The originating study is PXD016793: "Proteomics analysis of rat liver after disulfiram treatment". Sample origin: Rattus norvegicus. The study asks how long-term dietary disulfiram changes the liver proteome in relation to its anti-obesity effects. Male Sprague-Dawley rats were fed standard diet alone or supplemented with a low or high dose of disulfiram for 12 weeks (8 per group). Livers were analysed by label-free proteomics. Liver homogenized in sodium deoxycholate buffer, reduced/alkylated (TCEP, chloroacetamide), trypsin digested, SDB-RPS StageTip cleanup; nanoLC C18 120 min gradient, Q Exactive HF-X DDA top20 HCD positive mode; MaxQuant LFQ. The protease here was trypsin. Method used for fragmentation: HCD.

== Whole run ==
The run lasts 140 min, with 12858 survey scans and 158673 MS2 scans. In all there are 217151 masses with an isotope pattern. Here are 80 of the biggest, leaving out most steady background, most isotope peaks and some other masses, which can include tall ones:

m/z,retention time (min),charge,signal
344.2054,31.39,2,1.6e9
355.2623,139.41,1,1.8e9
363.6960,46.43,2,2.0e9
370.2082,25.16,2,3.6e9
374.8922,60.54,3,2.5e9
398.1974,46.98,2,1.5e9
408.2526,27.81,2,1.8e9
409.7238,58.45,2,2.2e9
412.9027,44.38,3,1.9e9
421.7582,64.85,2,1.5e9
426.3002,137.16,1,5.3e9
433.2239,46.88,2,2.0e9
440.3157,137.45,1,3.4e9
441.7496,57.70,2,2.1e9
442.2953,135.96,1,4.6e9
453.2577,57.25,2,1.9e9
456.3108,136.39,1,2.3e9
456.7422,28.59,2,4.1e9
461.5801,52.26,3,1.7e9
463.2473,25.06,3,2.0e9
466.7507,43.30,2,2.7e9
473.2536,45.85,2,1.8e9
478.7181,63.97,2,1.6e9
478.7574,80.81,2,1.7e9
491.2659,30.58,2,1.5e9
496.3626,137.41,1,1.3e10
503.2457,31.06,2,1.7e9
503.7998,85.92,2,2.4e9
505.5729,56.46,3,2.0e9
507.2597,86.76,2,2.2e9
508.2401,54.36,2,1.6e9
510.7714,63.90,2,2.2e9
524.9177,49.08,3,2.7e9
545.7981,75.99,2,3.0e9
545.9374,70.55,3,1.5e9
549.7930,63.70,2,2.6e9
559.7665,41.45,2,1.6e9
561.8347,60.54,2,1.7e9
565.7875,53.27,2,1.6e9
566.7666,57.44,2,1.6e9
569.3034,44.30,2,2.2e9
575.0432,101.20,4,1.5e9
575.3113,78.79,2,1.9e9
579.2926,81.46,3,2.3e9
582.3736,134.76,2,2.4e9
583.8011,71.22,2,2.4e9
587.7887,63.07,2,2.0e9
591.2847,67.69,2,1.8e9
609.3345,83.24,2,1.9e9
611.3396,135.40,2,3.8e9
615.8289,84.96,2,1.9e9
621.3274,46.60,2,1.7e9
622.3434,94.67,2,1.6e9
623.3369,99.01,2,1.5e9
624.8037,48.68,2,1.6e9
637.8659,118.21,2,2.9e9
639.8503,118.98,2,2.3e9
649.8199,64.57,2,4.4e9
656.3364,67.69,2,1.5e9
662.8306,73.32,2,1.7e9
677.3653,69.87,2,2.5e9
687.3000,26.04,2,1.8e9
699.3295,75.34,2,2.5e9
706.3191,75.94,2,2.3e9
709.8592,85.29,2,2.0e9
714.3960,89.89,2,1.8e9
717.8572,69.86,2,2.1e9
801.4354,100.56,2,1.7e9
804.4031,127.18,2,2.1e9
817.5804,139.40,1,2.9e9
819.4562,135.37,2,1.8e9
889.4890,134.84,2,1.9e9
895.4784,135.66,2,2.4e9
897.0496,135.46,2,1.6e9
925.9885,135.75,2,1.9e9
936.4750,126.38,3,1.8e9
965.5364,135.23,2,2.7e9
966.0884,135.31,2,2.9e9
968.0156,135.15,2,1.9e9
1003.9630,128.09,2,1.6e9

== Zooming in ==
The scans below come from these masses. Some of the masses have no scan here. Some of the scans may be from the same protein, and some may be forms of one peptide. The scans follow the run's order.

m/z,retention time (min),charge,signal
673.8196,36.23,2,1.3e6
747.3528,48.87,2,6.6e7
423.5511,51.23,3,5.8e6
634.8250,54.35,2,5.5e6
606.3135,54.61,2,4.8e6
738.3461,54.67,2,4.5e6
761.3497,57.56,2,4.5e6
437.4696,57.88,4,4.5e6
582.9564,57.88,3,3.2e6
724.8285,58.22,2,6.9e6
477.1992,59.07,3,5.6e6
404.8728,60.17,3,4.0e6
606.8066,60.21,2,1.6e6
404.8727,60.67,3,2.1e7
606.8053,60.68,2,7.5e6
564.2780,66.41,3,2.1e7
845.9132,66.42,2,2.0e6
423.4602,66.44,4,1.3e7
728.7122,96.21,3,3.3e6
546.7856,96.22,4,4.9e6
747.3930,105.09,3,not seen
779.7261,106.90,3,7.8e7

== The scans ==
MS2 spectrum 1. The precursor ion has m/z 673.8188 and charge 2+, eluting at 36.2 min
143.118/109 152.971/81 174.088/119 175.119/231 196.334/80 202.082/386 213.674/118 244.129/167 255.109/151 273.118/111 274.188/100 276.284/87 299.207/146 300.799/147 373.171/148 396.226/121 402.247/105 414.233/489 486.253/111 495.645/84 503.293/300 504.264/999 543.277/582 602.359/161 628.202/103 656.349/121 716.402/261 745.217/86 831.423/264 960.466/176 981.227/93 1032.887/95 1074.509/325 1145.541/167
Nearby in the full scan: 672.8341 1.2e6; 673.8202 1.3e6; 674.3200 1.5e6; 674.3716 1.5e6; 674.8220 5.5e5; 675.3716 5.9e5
Top candidate: NSANEDNVTQVR
Probability correct: 99%
Protein: Catalase (Cat, P04762)
Peak annotations:
| m/z | ion |
|---|---|
| 174.09 | a2 |
| 175.12 | y1 |
| 202.08 | b2 |
| 255.11 | b3-H2O |
| 273.12 | b3 |
| 274.19 | y2 |
| 402.25 | y3 |
| 503.29 | y4 |
| 602.36 | y5 |
| 716.40 | y6 |
| 831.42 | y7 |
| 960.47 | y8 |
| 1074.51 | y9 |
| 1145.54 | y10 |

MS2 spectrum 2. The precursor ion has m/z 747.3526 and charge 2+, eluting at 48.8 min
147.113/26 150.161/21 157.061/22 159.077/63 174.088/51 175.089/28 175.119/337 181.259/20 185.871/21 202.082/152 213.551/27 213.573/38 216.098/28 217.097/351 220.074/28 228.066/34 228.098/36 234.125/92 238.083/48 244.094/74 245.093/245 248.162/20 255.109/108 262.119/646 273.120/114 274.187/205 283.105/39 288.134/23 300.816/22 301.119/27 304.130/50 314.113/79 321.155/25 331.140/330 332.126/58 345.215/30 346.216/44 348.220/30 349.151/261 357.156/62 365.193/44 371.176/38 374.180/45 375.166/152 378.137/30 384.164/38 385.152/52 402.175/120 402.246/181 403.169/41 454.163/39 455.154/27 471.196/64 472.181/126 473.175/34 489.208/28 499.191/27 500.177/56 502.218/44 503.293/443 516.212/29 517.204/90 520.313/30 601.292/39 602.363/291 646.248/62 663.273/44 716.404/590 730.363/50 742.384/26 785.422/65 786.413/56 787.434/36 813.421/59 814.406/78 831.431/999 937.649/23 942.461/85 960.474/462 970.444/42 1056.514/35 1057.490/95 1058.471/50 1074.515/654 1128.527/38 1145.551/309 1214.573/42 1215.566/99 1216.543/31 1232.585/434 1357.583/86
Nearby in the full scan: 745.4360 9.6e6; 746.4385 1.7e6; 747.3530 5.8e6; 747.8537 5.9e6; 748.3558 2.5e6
Against scan 1, the neutral mass is about 147.07 Da heavier. The peaks in common include that scan's y3, y4, y5, y6, y7, y8, y9 and y10. Shifted by that mass: scan 1's b2 to 349.15 (b3 here).
Top candidate: FNSANEDNVTQVR
Probability correct: 99%
Protein: Catalase (Cat, P04762)
Peak annotations:
| m/z | ion |
|---|---|
| 159.08 | int SA |
| 174.09 | int NS-CO |
| 175.12 | y1 |
| 202.08 | int NS |
| 216.10 | int NE-CO |
| 234.13 | a2 |
| 244.09 | int NE |
| 245.09 | b2-NH3 |
| 255.11 | int NSA-H2O |
| 262.12 | b2 |
| 273.12 | int NSA |
| 274.19 | y2 |
| 321.16 | a3 |
| 331.14 | b3-H2O |
| 332.13 | b3-NH3 |
| 349.15 | b3 |
| 402.18 | b4-H2O |
| 402.25 | y3 |
| 503.29 | y4 |
| 517.20 | b5-NH3 |
| 602.36 | y5 |
| 646.25 | b6-NH3 |
| 663.27 | b6 |
| 716.40 | y6 |
| 813.42 | y7-H2O |
| 814.41 | y7-NH3 |
| 831.43 | y7 |
| 942.46 | y8-H2O |
| 960.47 | y8 |
| 1056.51 | y9-H2O |
| 1057.49 | y9-NH3 |
| 1074.52 | y9 |
| 1128.53 | y10-NH3 |
| 1145.55 | y10 |
| 1214.57 | y11-H2O |
| 1215.57 | y11-NH3 |
| 1232.59 | y11 |

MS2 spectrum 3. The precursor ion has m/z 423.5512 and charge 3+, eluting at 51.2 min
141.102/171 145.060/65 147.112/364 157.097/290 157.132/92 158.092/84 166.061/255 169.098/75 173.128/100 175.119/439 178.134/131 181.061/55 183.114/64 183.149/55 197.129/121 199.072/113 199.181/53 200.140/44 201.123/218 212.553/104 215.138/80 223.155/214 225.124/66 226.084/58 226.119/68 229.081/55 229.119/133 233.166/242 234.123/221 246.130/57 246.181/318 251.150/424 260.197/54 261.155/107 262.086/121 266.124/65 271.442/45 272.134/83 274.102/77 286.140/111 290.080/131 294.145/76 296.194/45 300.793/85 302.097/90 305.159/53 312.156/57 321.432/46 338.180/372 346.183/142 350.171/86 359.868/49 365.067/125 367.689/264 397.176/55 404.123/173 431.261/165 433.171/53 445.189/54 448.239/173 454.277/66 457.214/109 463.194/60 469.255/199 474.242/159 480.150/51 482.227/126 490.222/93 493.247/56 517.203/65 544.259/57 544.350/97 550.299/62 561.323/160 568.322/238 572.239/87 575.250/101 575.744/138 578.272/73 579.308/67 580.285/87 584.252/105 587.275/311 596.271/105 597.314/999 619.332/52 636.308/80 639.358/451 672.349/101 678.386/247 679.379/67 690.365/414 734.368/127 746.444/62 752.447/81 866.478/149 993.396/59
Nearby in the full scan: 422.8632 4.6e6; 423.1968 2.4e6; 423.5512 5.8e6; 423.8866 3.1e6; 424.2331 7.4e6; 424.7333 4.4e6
Top candidate: LC[+57.0215]ENIANH[+57.0215]LK
Probability correct: 40%
Competing matches: something else 60%
Protein: Catalase (Cat, P04762), if the peptide is right
Peak annotations:
| m/z | ion |
|---|---|
| 147.11 | y1 |
| 246.13 | a2 |
| 260.20 | y2 |
| 454.28 | y3 |
| 517.20 | b4 |
| 568.32 | y4 |
| 578.27 | y9++ |
| 639.36 | y5 |
| 752.45 | y6 |
| 866.48 | y7 |

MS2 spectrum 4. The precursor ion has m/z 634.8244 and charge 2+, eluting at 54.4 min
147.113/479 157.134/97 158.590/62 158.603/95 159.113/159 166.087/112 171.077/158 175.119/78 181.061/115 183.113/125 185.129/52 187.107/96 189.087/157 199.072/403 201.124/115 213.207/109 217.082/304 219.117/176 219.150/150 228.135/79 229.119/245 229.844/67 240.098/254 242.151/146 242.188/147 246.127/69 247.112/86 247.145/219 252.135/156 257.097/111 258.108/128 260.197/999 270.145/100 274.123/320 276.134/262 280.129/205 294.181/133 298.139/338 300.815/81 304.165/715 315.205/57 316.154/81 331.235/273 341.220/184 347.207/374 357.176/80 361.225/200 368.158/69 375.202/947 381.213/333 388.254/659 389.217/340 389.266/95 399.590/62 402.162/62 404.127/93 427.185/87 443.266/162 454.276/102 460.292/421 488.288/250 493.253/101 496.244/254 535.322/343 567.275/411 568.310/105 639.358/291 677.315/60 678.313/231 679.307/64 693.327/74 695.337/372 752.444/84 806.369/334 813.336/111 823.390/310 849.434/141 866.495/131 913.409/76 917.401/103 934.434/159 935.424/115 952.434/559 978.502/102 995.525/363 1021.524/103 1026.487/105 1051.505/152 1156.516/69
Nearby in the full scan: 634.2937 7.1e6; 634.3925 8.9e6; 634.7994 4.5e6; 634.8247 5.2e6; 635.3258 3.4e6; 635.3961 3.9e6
Top candidate: LC[+57.0215]ENIANH[+57.0215]LK
Probability correct: 75%
Competing matches: something else 25%
Protein: Catalase (Cat, P04762), if the peptide is right
Peak annotations:
| m/z | ion |
|---|---|
| 147.11 | y1 |
| 242.19 | y2-H2O |
| 246.13 | a2 |
| 260.20 | y2 |
| 274.12 | b2 |
| 454.28 | y3 |
| 639.36 | y5 |
| 752.44 | y6 |
| 866.50 | y7 |
| 978.50 | y8-NH3 |
| 995.53 | y8 |

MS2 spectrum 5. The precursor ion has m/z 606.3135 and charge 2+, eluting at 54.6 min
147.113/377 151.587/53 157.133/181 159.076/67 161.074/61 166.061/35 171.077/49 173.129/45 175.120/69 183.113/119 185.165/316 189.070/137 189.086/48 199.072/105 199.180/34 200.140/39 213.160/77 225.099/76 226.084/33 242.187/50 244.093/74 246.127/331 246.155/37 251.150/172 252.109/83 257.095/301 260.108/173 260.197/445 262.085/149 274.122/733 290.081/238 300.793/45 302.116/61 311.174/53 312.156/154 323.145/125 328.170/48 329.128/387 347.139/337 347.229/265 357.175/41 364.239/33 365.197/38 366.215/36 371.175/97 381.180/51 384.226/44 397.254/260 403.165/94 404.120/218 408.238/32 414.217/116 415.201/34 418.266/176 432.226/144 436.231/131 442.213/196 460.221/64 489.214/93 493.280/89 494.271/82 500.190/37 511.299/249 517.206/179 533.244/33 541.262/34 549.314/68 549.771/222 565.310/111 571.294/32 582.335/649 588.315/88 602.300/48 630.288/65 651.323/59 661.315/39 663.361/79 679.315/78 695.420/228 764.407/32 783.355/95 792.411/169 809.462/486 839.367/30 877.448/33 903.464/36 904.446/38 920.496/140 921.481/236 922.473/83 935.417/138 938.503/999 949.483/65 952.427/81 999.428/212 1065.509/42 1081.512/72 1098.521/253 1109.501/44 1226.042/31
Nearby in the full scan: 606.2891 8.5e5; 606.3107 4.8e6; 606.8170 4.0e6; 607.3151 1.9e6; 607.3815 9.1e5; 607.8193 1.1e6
Top candidate: LC[+57.0215]ENIANHLK
Probability correct: 99%
Protein: Catalase (Cat, P04762)
Peak annotations:
| m/z | ion |
|---|---|
| 147.11 | y1 |
| 226.08 | int EN-H2O |
| 242.19 | y2-H2O |
| 244.09 | int EN |
| 246.13 | a2 |
| 251.15 | int HL |
| 252.11 | int NH |
| 260.20 | y2 |
| 262.09 | int C[+57.0215]E-CO |
| 274.12 | b2 |
| 290.08 | int C[+57.0215]E |
| 323.15 | int ANH |
| 357.18 | int ENI |
| 397.25 | y3 |
| 403.17 | b3 |
| 404.12 | int C[+57.0215]EN |
| 436.23 | int IANH |
| 489.21 | a4 |
| 494.27 | y4-NH3 |
| 511.30 | y4 |
| 517.21 | b4 |
| 541.26 | y9-NH3++ |
| 549.77 | y9++ |
| 565.31 | y5-NH3 |
| 582.34 | y5 |
| 602.30 | a5 |
| 630.29 | b5 |
| 695.42 | y6 |
| 809.46 | y7 |
| 920.50 | y8-H2O |
| 921.48 | y8-NH3 |
| 938.50 | y8 |
| 952.43 | b8 |
| 1065.51 | b9 |
| 1081.51 | y9-NH3 |

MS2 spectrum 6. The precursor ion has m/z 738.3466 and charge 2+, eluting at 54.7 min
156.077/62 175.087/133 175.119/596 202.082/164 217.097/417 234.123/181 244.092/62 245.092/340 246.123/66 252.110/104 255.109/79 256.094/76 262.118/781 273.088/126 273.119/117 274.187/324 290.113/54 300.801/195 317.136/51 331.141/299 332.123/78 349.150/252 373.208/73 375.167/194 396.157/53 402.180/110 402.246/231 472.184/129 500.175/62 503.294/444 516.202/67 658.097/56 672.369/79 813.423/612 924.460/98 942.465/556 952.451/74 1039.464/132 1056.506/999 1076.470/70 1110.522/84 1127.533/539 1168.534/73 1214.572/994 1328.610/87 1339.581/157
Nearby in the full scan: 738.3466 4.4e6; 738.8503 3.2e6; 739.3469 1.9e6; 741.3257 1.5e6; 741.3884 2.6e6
Relative to scan 2, this peptide measures about 18.01 Da lighter. Shared peaks include scan 2's b2, b3, y1, y2, y3 and y4. Shifted by that mass: that scan's y7 to 813.42, y8 to 942.47, y9 to 1056.51, y10 to 1127.53, y11 to 1214.57.
Top candidate: FNSANED[-18.0106]NVTQVR
Probability correct: 85%
Competing matches: something else 15%
Protein: Catalase (Cat, P04762)
Peak annotations:
| m/z | ion |
|---|---|
| 175.12 | y1 |
| 202.08 | int NS |
| 234.12 | a2 |
| 244.09 | int NE |
| 245.09 | b2-NH3 |
| 255.11 | int NSA-H2O |
| 262.12 | b2 |
| 273.12 | int NSA |
| 274.19 | y2 |
| 331.14 | b3-H2O |
| 332.12 | b3-NH3 |
| 349.15 | b3 |
| 402.18 | b4-H2O |
| 402.25 | y3 |
| 503.29 | y4 |
| 813.42 | y7 |
| 924.46 | y8-H2O |
| 942.47 | y8 |
| 1056.51 | y9 |
| 1110.52 | y10-NH3 |
| 1127.53 | y10 |
| 1214.57 | y11 |
| 1328.61 | y12 |

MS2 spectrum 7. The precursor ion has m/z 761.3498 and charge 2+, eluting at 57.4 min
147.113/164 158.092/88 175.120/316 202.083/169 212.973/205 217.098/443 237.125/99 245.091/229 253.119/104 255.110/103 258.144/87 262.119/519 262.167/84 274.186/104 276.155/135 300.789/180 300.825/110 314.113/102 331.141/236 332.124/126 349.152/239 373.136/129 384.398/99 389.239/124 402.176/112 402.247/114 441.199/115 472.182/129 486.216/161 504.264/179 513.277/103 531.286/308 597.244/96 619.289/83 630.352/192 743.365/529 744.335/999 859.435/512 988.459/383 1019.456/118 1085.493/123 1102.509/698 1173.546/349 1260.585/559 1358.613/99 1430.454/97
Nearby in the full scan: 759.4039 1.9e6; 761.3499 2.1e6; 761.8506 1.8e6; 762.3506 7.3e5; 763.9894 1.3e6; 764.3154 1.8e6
Against scan 2, this peptide measures about 27.99 Da heavier. Shared peaks include scan 2's b2, b3, y1, y2 and y3. Shifted by that mass: that scan's y4 to 531.29, y5 to 630.35, y7 to 859.44, y8 to 988.46, y9 to 1102.51.
Top candidate: FNSANEDNVT[+27.9949]QVR
Probability correct: 90%
Protein: Catalase (Cat, P04762)
Peak annotations:
| m/z | ion |
|---|---|
| 158.09 | y1-NH3 |
| 175.12 | y1 |
| 202.08 | int NS |
| 245.09 | b2-NH3 |
| 262.12 | b2 |
| 274.19 | y2 |
| 331.14 | b3-H2O |
| 332.12 | b3-NH3 |
| 349.15 | b3 |
| 402.18 | b4-H2O |
| 402.25 | y3 |
| 486.22 | y8-NH3++ |
| 513.28 | y4-H2O |
| 531.29 | y4 |
| 630.35 | y5 |
| 859.44 | y7 |
| 988.46 | y8 |
| 1085.49 | y9-NH3 |
| 1102.51 | y9 |
| 1173.55 | y10 |
| 1260.59 | y11 |

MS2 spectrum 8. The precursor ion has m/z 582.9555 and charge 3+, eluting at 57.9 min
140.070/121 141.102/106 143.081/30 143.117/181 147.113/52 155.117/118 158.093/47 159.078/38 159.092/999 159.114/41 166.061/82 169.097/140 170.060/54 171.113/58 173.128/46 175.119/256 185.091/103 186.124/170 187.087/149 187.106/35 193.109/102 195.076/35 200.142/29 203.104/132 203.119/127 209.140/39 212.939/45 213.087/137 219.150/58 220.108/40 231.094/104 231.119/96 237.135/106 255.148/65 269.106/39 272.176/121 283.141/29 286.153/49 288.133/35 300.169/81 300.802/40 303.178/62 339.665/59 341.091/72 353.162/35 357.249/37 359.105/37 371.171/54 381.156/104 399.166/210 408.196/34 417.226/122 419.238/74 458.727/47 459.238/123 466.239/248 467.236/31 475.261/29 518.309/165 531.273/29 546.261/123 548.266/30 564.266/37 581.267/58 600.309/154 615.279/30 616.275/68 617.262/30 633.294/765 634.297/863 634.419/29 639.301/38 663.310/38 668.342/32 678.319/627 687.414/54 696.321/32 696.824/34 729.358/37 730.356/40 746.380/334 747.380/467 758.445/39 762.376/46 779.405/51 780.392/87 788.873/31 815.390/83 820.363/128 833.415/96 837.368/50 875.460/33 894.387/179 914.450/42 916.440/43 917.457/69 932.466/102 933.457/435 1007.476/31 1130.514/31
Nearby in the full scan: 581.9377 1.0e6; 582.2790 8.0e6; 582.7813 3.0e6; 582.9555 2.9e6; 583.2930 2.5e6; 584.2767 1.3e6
Top candidate: AVK[+57.0215]NFTDVHPDYGAR
Probability correct: 85%
Competing matches: something else 15%
Protein: Catalase (Cat, P04762)
Peak annotations:
| m/z | ion |
|---|---|
| 143.12 | a2 |
| 158.09 | y1-NH3 |
| 171.11 | b2 |
| 175.12 | y1 |
| 286.15 | y3-NH3 |
| 300.17 | b5-H2O++ |
| 303.18 | y3 |
| 339.67 | y6++ |
| 408.20 | y7++ |
| 466.24 | y4 |
| 581.27 | y5 |
| 600.31 | b5-NH3 |
| 639.30 | y11++ |
| 678.32 | y6 |
| 696.32 | y12++ |
| 696.82 | y12++ 13C |
| 788.87 | y13++ |
| 815.39 | y7 |
| 833.42 | b7 |
| 914.45 | y8 |
| 1130.51 | y10 |

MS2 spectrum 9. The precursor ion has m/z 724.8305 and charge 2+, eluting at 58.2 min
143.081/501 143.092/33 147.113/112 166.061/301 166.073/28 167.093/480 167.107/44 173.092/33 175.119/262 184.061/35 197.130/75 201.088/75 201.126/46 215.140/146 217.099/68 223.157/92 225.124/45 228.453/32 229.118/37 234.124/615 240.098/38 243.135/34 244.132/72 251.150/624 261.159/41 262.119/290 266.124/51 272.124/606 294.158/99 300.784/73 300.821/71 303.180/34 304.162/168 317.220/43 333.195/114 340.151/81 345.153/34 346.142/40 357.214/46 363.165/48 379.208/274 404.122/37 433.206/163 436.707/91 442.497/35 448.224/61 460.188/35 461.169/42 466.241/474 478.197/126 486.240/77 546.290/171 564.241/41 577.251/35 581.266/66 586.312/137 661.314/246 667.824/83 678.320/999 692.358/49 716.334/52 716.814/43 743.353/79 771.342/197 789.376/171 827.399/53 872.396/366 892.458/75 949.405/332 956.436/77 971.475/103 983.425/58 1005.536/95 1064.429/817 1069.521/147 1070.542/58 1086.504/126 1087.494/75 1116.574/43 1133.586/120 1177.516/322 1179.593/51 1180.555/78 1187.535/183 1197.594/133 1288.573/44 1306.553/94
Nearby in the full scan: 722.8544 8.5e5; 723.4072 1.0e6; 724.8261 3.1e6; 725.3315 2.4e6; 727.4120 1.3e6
Relative to scan 8, the neutral mass is about 298.20 Da lighter. The peaks in common include that scan's y1, y3, y4, y5 and y6.
Top candidate: NFTDVH[+57.0215]PDYGAR
Probability correct: 90%
Protein: Catalase (Cat, P04762)
Peak annotations:
| m/z | ion |
|---|---|
| 175.12 | y1 |
| 234.12 | a2 |
| 262.12 | b2 |
| 303.18 | y3 |
| 345.15 | b3-H2O |
| 346.14 | b3-NH3 |
| 363.17 | b3 |
| 436.71 | y7++ |
| 460.19 | b4-H2O |
| 461.17 | b4-NH3 |
| 466.24 | y4 |
| 478.20 | b4 |
| 486.24 | y8++ |
| 564.24 | y5-NH3 |
| 577.25 | b5 |
| 581.27 | y5 |
| 678.32 | y6 |
| 743.35 | a6 |
| 771.34 | b6 |
| 872.40 | y7 |
| 971.48 | y8 |
| 983.43 | b8 |
| 1086.50 | y9 |
| 1187.54 | y10 |

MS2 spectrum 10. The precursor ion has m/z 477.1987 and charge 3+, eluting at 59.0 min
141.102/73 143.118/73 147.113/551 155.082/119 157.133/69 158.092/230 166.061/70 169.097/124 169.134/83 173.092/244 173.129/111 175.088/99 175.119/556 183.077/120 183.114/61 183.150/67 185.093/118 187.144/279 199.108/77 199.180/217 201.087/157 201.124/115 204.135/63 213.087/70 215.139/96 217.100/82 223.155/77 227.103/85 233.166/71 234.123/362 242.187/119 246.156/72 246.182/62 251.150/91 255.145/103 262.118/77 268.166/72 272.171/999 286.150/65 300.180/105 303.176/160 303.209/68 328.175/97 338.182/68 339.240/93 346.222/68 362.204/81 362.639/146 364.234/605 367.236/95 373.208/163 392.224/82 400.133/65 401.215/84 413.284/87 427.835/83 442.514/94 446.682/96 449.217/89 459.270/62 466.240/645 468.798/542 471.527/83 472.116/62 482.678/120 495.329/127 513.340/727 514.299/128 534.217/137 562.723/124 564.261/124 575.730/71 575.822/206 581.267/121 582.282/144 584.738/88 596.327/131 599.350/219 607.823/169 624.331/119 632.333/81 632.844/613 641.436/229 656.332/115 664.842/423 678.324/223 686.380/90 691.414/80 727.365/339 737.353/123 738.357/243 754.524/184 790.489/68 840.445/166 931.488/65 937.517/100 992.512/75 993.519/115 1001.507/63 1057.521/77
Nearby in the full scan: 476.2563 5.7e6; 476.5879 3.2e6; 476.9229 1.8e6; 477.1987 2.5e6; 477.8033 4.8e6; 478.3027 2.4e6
Relative to scan 9, this peptide measures about 19.07 Da lighter. The peaks in common include that scan's b2, y1, y3, y4, y5 and y6.
Top candidate: NFTDVHPDYGAR with a calcium ion in place of two protons (+37.947 Da) (unlocalised)
Probability correct: 90%
Protein: Catalase (Cat, P04762)
Peak annotations:
| m/z | ion |
|---|---|
| 158.09 | y1-NH3 |
| 175.12 | y1 |
| 234.12 | a2 |
| 246.16 | y2 |
| 262.12 | b2 |
| 286.15 | y3-NH3 |
| 303.18 | y3 |
| 449.22 | y4-NH3 |
| 466.24 | y4 |
| 471.53 | precursor-NH3+++ |
| 482.68 | b8++ |
| 534.22 | y9++ |
| 575.73 | y10-H2O++ |
| 581.27 | y5 |
| 584.74 | y10++ |
| 678.32 | y6 |

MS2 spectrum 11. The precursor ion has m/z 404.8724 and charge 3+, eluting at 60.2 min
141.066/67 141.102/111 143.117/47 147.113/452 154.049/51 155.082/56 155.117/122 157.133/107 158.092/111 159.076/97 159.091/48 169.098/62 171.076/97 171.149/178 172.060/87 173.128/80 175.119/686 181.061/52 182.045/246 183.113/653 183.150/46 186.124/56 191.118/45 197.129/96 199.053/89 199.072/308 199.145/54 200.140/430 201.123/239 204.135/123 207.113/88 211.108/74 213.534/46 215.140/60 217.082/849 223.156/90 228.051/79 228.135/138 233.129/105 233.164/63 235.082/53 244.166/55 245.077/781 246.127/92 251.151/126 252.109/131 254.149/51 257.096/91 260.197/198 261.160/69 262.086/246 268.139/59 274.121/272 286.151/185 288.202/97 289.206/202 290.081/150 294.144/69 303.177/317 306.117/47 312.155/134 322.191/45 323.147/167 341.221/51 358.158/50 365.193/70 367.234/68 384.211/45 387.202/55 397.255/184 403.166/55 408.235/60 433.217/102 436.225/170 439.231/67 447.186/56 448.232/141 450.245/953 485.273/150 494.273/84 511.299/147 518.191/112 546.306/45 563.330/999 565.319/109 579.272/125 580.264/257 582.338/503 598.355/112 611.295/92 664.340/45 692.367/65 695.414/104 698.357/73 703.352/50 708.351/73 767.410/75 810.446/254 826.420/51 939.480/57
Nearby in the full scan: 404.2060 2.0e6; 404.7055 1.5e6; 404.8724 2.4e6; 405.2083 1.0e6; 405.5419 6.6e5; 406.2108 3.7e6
Compared with scan 5, this peptide measures about 0.98 Da heavier. Recurring here: that scan's b2, b3, y1, y2, y3, y4, y5 and y6. Shifted by that mass: that scan's b4 to 518.19, y7 to 810.45, y8 to 939.48.
Top candidate: LC[+57.0215]EN[+0.9840]IANHLK
Probability correct: 99%
Protein: Catalase (Cat, P04762)
Peak annotations:
| m/z | ion |
|---|---|
| 147.11 | y1 |
| 246.13 | a2 |
| 260.20 | y2 |
| 274.12 | b2 |
| 397.26 | y3 |
| 403.17 | b3 |
| 494.27 | y4-NH3 |
| 511.30 | y4 |
| 518.19 | b4 |
| 582.34 | y5 |
| 695.41 | y6 |
| 810.45 | y7 |
| 939.48 | y8 |

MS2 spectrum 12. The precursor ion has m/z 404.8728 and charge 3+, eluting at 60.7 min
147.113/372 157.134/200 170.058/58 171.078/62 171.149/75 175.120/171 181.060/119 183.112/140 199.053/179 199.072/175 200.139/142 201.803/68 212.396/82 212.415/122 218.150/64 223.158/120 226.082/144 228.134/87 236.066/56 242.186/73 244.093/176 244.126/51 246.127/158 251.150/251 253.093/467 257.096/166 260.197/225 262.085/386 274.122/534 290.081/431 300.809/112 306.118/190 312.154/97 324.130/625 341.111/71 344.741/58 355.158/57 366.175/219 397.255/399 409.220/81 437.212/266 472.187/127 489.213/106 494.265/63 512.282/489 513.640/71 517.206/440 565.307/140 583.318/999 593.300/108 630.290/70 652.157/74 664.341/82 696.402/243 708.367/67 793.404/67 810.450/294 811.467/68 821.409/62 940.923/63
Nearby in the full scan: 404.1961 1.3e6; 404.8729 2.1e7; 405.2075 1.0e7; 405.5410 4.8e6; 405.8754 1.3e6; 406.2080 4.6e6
Same precursor as scan 11. A modification may sit on another residue here, which would move the fragments between the two sites. The peaks in common include scan 11's b2, y1, y2, y3 and y7.
Top candidate: LC[+57.0215]ENIAN[+0.9840]HLK
Probability correct: 99%
Protein: Catalase (Cat, P04762)
Peak annotations:
| m/z | ion |
|---|---|
| 147.11 | y1 |
| 242.19 | y2-H2O |
| 246.13 | a2 |
| 260.20 | y2 |
| 274.12 | b2 |
| 324.13 | int AN[+0.9840]H |
| 366.18 | int N[+0.9840]HL |
| 397.26 | y3 |
| 437.21 | int IAN[+0.9840]H |
| 489.21 | a4 |
| 512.28 | y4 |
| 517.21 | b4 |
| 583.32 | y5 |
| 630.29 | b5 |
| 696.40 | y6 |
| 810.45 | y7 |

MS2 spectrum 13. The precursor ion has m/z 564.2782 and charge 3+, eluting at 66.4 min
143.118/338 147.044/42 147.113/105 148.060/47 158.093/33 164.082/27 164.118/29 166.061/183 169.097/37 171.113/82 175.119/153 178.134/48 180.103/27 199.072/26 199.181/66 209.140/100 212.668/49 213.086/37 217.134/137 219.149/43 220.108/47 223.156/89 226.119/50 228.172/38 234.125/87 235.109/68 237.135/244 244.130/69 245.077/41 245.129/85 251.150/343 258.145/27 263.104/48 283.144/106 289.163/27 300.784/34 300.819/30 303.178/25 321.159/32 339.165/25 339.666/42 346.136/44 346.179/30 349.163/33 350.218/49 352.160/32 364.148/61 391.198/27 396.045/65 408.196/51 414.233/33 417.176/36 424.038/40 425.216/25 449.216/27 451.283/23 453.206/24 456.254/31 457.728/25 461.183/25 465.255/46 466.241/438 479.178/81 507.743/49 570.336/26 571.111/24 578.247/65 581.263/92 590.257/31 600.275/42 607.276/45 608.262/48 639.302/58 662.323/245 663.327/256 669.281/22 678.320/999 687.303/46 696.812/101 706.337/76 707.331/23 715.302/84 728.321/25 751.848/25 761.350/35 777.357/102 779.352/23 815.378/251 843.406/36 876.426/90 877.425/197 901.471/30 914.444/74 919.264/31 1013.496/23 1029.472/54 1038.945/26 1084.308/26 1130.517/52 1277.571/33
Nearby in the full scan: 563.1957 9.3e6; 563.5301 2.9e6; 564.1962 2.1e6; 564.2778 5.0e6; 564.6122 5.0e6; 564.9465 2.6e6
Compared with scan 8, this peptide measures about 56.03 Da lighter. The peaks in common include that scan's y5, y6, y6++, y7, y7++, y8, y10 and y11++.
Top candidate: AVKN[+0.9840]FTDVHPDYGAR
Probability correct: 98%
Protein: Catalase (Cat, P04762)
Peak annotations:
| m/z | ion |
|---|---|
| 143.12 | a2 |
| 158.09 | y1-NH3 |
| 171.11 | b2 |
| 175.12 | y1 |
| 303.18 | y3 |
| 339.67 | y6++ |
| 352.16 | int DVH |
| 364.15 | int N[+0.9840]FT |
| 391.20 | int KN[+0.9840]F |
| 408.20 | y7++ |
| 414.23 | b4 |
| 449.22 | y4-NH3 |
| 453.21 | int TDVH |
| 457.73 | y8++ |
| 466.24 | y4 |
| 479.18 | int N[+0.9840]FTD |
| 581.26 | y5 |
| 639.30 | y11++ |
| 678.32 | y6 |
| 696.81 | y12++ |
| 751.85 | y13-H2O++ |
| 815.38 | y7 |
| 914.44 | y8 |
| 1013.50 | b9 |
| 1029.47 | y9 |
| 1130.52 | y10 |
| 1277.57 | y11 |

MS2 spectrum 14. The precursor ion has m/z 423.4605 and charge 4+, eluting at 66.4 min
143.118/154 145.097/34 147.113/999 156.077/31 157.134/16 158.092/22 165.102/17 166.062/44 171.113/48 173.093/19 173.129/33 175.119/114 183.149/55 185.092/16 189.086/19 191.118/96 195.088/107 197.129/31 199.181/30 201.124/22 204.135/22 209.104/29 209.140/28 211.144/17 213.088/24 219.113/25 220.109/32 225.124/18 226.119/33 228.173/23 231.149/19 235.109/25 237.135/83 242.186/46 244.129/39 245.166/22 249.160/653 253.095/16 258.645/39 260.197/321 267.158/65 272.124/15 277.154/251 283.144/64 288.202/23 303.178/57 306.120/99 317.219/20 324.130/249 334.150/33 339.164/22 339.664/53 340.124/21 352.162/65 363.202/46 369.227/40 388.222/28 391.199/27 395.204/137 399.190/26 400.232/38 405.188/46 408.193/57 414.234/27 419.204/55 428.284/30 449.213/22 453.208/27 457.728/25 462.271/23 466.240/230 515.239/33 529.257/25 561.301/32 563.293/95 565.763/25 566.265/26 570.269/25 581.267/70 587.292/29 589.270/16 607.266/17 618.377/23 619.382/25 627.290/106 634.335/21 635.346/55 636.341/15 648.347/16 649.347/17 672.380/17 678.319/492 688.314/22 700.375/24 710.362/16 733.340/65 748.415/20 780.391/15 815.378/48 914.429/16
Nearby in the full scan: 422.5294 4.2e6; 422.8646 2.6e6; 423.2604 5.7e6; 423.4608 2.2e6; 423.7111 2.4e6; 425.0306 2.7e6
The same neutral mass as scan 13, in a different charge state and at about the same time. The peaks in common include that scan's y3, y4, y5, y6, y6++, y7, y7++ and y8++.
Top candidate: AVKN[+0.9840]FTDVHPDYGAR
Probability correct: 95%
Protein: Catalase (Cat, P04762)
Peak annotations:
| m/z | ion |
|---|---|
| 143.12 | a2 |
| 158.09 | y1-NH3 |
| 171.11 | b2 |
| 175.12 | y1 |
| 303.18 | y3 |
| 339.66 | y6++ |
| 352.16 | int DVH |
| 391.20 | int KN[+0.9840]F |
| 399.19 | y7-H2O++ |
| 408.19 | y7++ |
| 414.23 | b4 |
| 419.20 | precursor-NH3++++ |
| 449.21 | y4-NH3 |
| 453.21 | int TDVH |
| 457.73 | y8++ |
| 466.24 | y4 |
| 515.24 | y9++ |
| 561.30 | b5 |
| 565.76 | y10++ |
| 566.27 | y10++ 13C |
| 581.27 | y5 |
| 678.32 | y6 |
| 815.38 | y7 |

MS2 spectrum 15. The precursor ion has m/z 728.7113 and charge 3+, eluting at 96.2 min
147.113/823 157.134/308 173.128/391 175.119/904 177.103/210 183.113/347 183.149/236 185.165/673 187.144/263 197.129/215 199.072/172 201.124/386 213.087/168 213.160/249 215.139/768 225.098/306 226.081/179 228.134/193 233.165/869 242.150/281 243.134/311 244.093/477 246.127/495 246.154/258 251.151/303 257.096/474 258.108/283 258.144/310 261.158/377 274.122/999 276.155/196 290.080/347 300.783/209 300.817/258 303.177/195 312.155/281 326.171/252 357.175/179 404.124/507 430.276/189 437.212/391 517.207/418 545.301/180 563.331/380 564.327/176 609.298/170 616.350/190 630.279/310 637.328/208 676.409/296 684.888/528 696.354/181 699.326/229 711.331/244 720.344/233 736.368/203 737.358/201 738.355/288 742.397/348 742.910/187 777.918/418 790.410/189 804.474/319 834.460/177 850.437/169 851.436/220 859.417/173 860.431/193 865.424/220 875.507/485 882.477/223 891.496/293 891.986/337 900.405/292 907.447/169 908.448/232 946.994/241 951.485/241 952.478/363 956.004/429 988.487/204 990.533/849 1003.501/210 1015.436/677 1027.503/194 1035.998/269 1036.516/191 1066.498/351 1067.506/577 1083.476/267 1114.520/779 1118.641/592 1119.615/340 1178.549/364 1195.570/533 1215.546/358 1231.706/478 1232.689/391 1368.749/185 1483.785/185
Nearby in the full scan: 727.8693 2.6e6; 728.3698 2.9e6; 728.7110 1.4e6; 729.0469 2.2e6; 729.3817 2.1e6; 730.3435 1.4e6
Relative to scan 12, this peptide measures about 971.52 Da heavier. Recurring here: that scan's b2, b4 and b5. Moved by the same mass: scan 12's y1 to 1118.64 (y9 here), y2 to 1231.71 (y10 here), y3 to 1368.75 (y11 here), y4 to 1483.79 (y12 here).
Top candidate: LC[+57.0215]ENIAN[+0.9840]HLKDAQLFIQR
Probability correct: 99%
Protein: Catalase (Cat, P04762)
Peak annotations:
| m/z | ion |
|---|---|
| 175.12 | y1 |
| 246.13 | a2 |
| 274.12 | b2 |
| 303.18 | y2 |
| 357.18 | int ENI |
| 404.12 | int C[+57.0215]EN |
| 437.21 | int IAN[+0.9840]H |
| 517.21 | b4 |
| 563.33 | y4 |
| 616.35 | y10++ |
| 630.28 | b5 |
| 676.41 | y5 |
| 684.89 | y11++ |
| 742.40 | y12++ |
| 777.92 | y13++ |
| 804.47 | y6 |
| 834.46 | y14++ |
| 875.51 | y7 |
| 882.48 | y15-H2O++ |
| 891.50 | y15++ |
| 946.99 | y16-H2O++ |
| 956.00 | y16++ |
| 990.53 | y8 |
| 1027.50 | y17-NH3++ |
| 1066.50 | b9 |
| 1118.64 | y9 |
| 1231.71 | y10 |
| 1368.75 | y11 |
| 1483.79 | y12 |

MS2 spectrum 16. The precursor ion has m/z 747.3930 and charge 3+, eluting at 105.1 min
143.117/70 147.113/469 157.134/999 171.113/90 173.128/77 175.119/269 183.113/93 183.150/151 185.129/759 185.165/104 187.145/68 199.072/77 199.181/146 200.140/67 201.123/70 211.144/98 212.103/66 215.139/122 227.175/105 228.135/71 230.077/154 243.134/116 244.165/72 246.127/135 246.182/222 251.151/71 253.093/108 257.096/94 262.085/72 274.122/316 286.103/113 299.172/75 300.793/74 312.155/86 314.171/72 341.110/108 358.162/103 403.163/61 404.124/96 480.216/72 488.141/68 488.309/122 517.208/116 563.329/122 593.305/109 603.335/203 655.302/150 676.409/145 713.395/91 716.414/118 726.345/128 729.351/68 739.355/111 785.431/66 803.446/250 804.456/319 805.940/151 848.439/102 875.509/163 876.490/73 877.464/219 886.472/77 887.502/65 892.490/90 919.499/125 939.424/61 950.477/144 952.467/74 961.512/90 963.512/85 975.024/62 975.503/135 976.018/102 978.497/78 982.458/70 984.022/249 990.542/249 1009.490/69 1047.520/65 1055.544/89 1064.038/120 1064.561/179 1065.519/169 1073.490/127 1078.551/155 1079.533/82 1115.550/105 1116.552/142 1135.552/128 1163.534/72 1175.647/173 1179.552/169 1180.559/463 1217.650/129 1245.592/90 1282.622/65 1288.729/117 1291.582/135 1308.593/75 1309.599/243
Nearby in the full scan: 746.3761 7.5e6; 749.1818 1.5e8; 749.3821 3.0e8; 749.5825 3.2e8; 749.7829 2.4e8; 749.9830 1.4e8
Relative to scan 15, the neutral mass is about 56.05 Da heavier. Shared peaks include that scan's b2, b4, y1, y4, y5, y7 and y8. Shifted by that mass, divided by the ion's charge: scan 15's y13++ to 805.94, y15++ to 919.50, y16++ to 984.02.
Top candidate: LC[+57.0215]ENIANHLK[+57.0215]DAQLFIQR
Probability correct: 90%
Protein: Catalase (Cat, P04762)
Peak annotations:
| m/z | ion |
|---|---|
| 175.12 | y1 |
| 246.13 | a2 |
| 274.12 | b2 |
| 299.17 | int NIA |
| 403.16 | b3 |
| 404.12 | int C[+57.0215]EN |
| 517.21 | b4 |
| 563.33 | y4 |
| 676.41 | y5 |
| 713.40 | y11++ |
| 805.94 | y13++ |
| 875.51 | y7 |
| 919.50 | y15++ |
| 975.02 | y16-H2O++ |
| 975.50 | y16-NH3++ |
| 984.02 | y16++ |
| 990.54 | y8 |
| 1055.54 | y17-NH3++ |
| 1064.04 | y17++ |
| 1065.52 | b9 |
| 1175.65 | y9 |
| 1288.73 | y10 |

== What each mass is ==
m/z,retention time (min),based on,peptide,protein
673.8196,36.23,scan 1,NSANEDNVTQVR,Cat
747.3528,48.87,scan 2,FNSANEDNVTQVR,Cat
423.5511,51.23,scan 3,LC[+57.0215]ENIANH[+57.0215]LK (only a guess),"Cat, if the peptide is right"
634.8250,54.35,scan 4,LC[+57.0215]ENIANH[+57.0215]LK (uncertain),"Cat, if the peptide is right"
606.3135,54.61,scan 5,LC[+57.0215]ENIANHLK,Cat
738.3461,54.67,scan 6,FNSANED[-18.0106]NVTQVR,Cat
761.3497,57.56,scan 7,FNSANEDNVT[+27.9949]QVR,Cat
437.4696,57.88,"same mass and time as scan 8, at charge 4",AVK[+57.0215]NFTDVHPDYGAR,Cat
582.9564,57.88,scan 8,AVK[+57.0215]NFTDVHPDYGAR,Cat
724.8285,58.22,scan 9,NFTDVH[+57.0215]PDYGAR,Cat
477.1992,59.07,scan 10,NFTDVHPDYGAR with a calcium ion in place of two protons (+37.947 Da) (unlocalised),Cat
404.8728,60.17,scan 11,LC[+57.0215]EN[+0.9840]IANHLK,Cat
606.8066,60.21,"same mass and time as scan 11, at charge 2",LC[+57.0215]EN[+0.9840]IANHLK,Cat
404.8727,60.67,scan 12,LC[+57.0215]ENIAN[+0.9840]HLK,Cat
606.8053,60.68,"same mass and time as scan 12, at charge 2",LC[+57.0215]ENIAN[+0.9840]HLK,Cat
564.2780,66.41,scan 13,AVKN[+0.9840]FTDVHPDYGAR,Cat
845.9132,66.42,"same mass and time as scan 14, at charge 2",AVKN[+0.9840]FTDVHPDYGAR,Cat
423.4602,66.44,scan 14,AVKN[+0.9840]FTDVHPDYGAR,Cat
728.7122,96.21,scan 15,LC[+57.0215]ENIAN[+0.9840]HLKDAQLFIQR,Cat
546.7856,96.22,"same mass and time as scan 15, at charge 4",LC[+57.0215]ENIAN[+0.9840]HLKDAQLFIQR,Cat
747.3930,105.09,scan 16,LC[+57.0215]ENIANHLK[+57.0215]DAQLFIQR,Cat
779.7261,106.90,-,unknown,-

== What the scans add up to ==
- Scans 1, 2, 5, 6, 7, 8, 9, 10, 11, 12, 13, 14, 15 and 16: 6 peptides of Catalase (Cat, P04762). These scans cover residues 432-444, 459-476 and 478-492 of its 527 residues. Scans 3 and 4 may belong here too.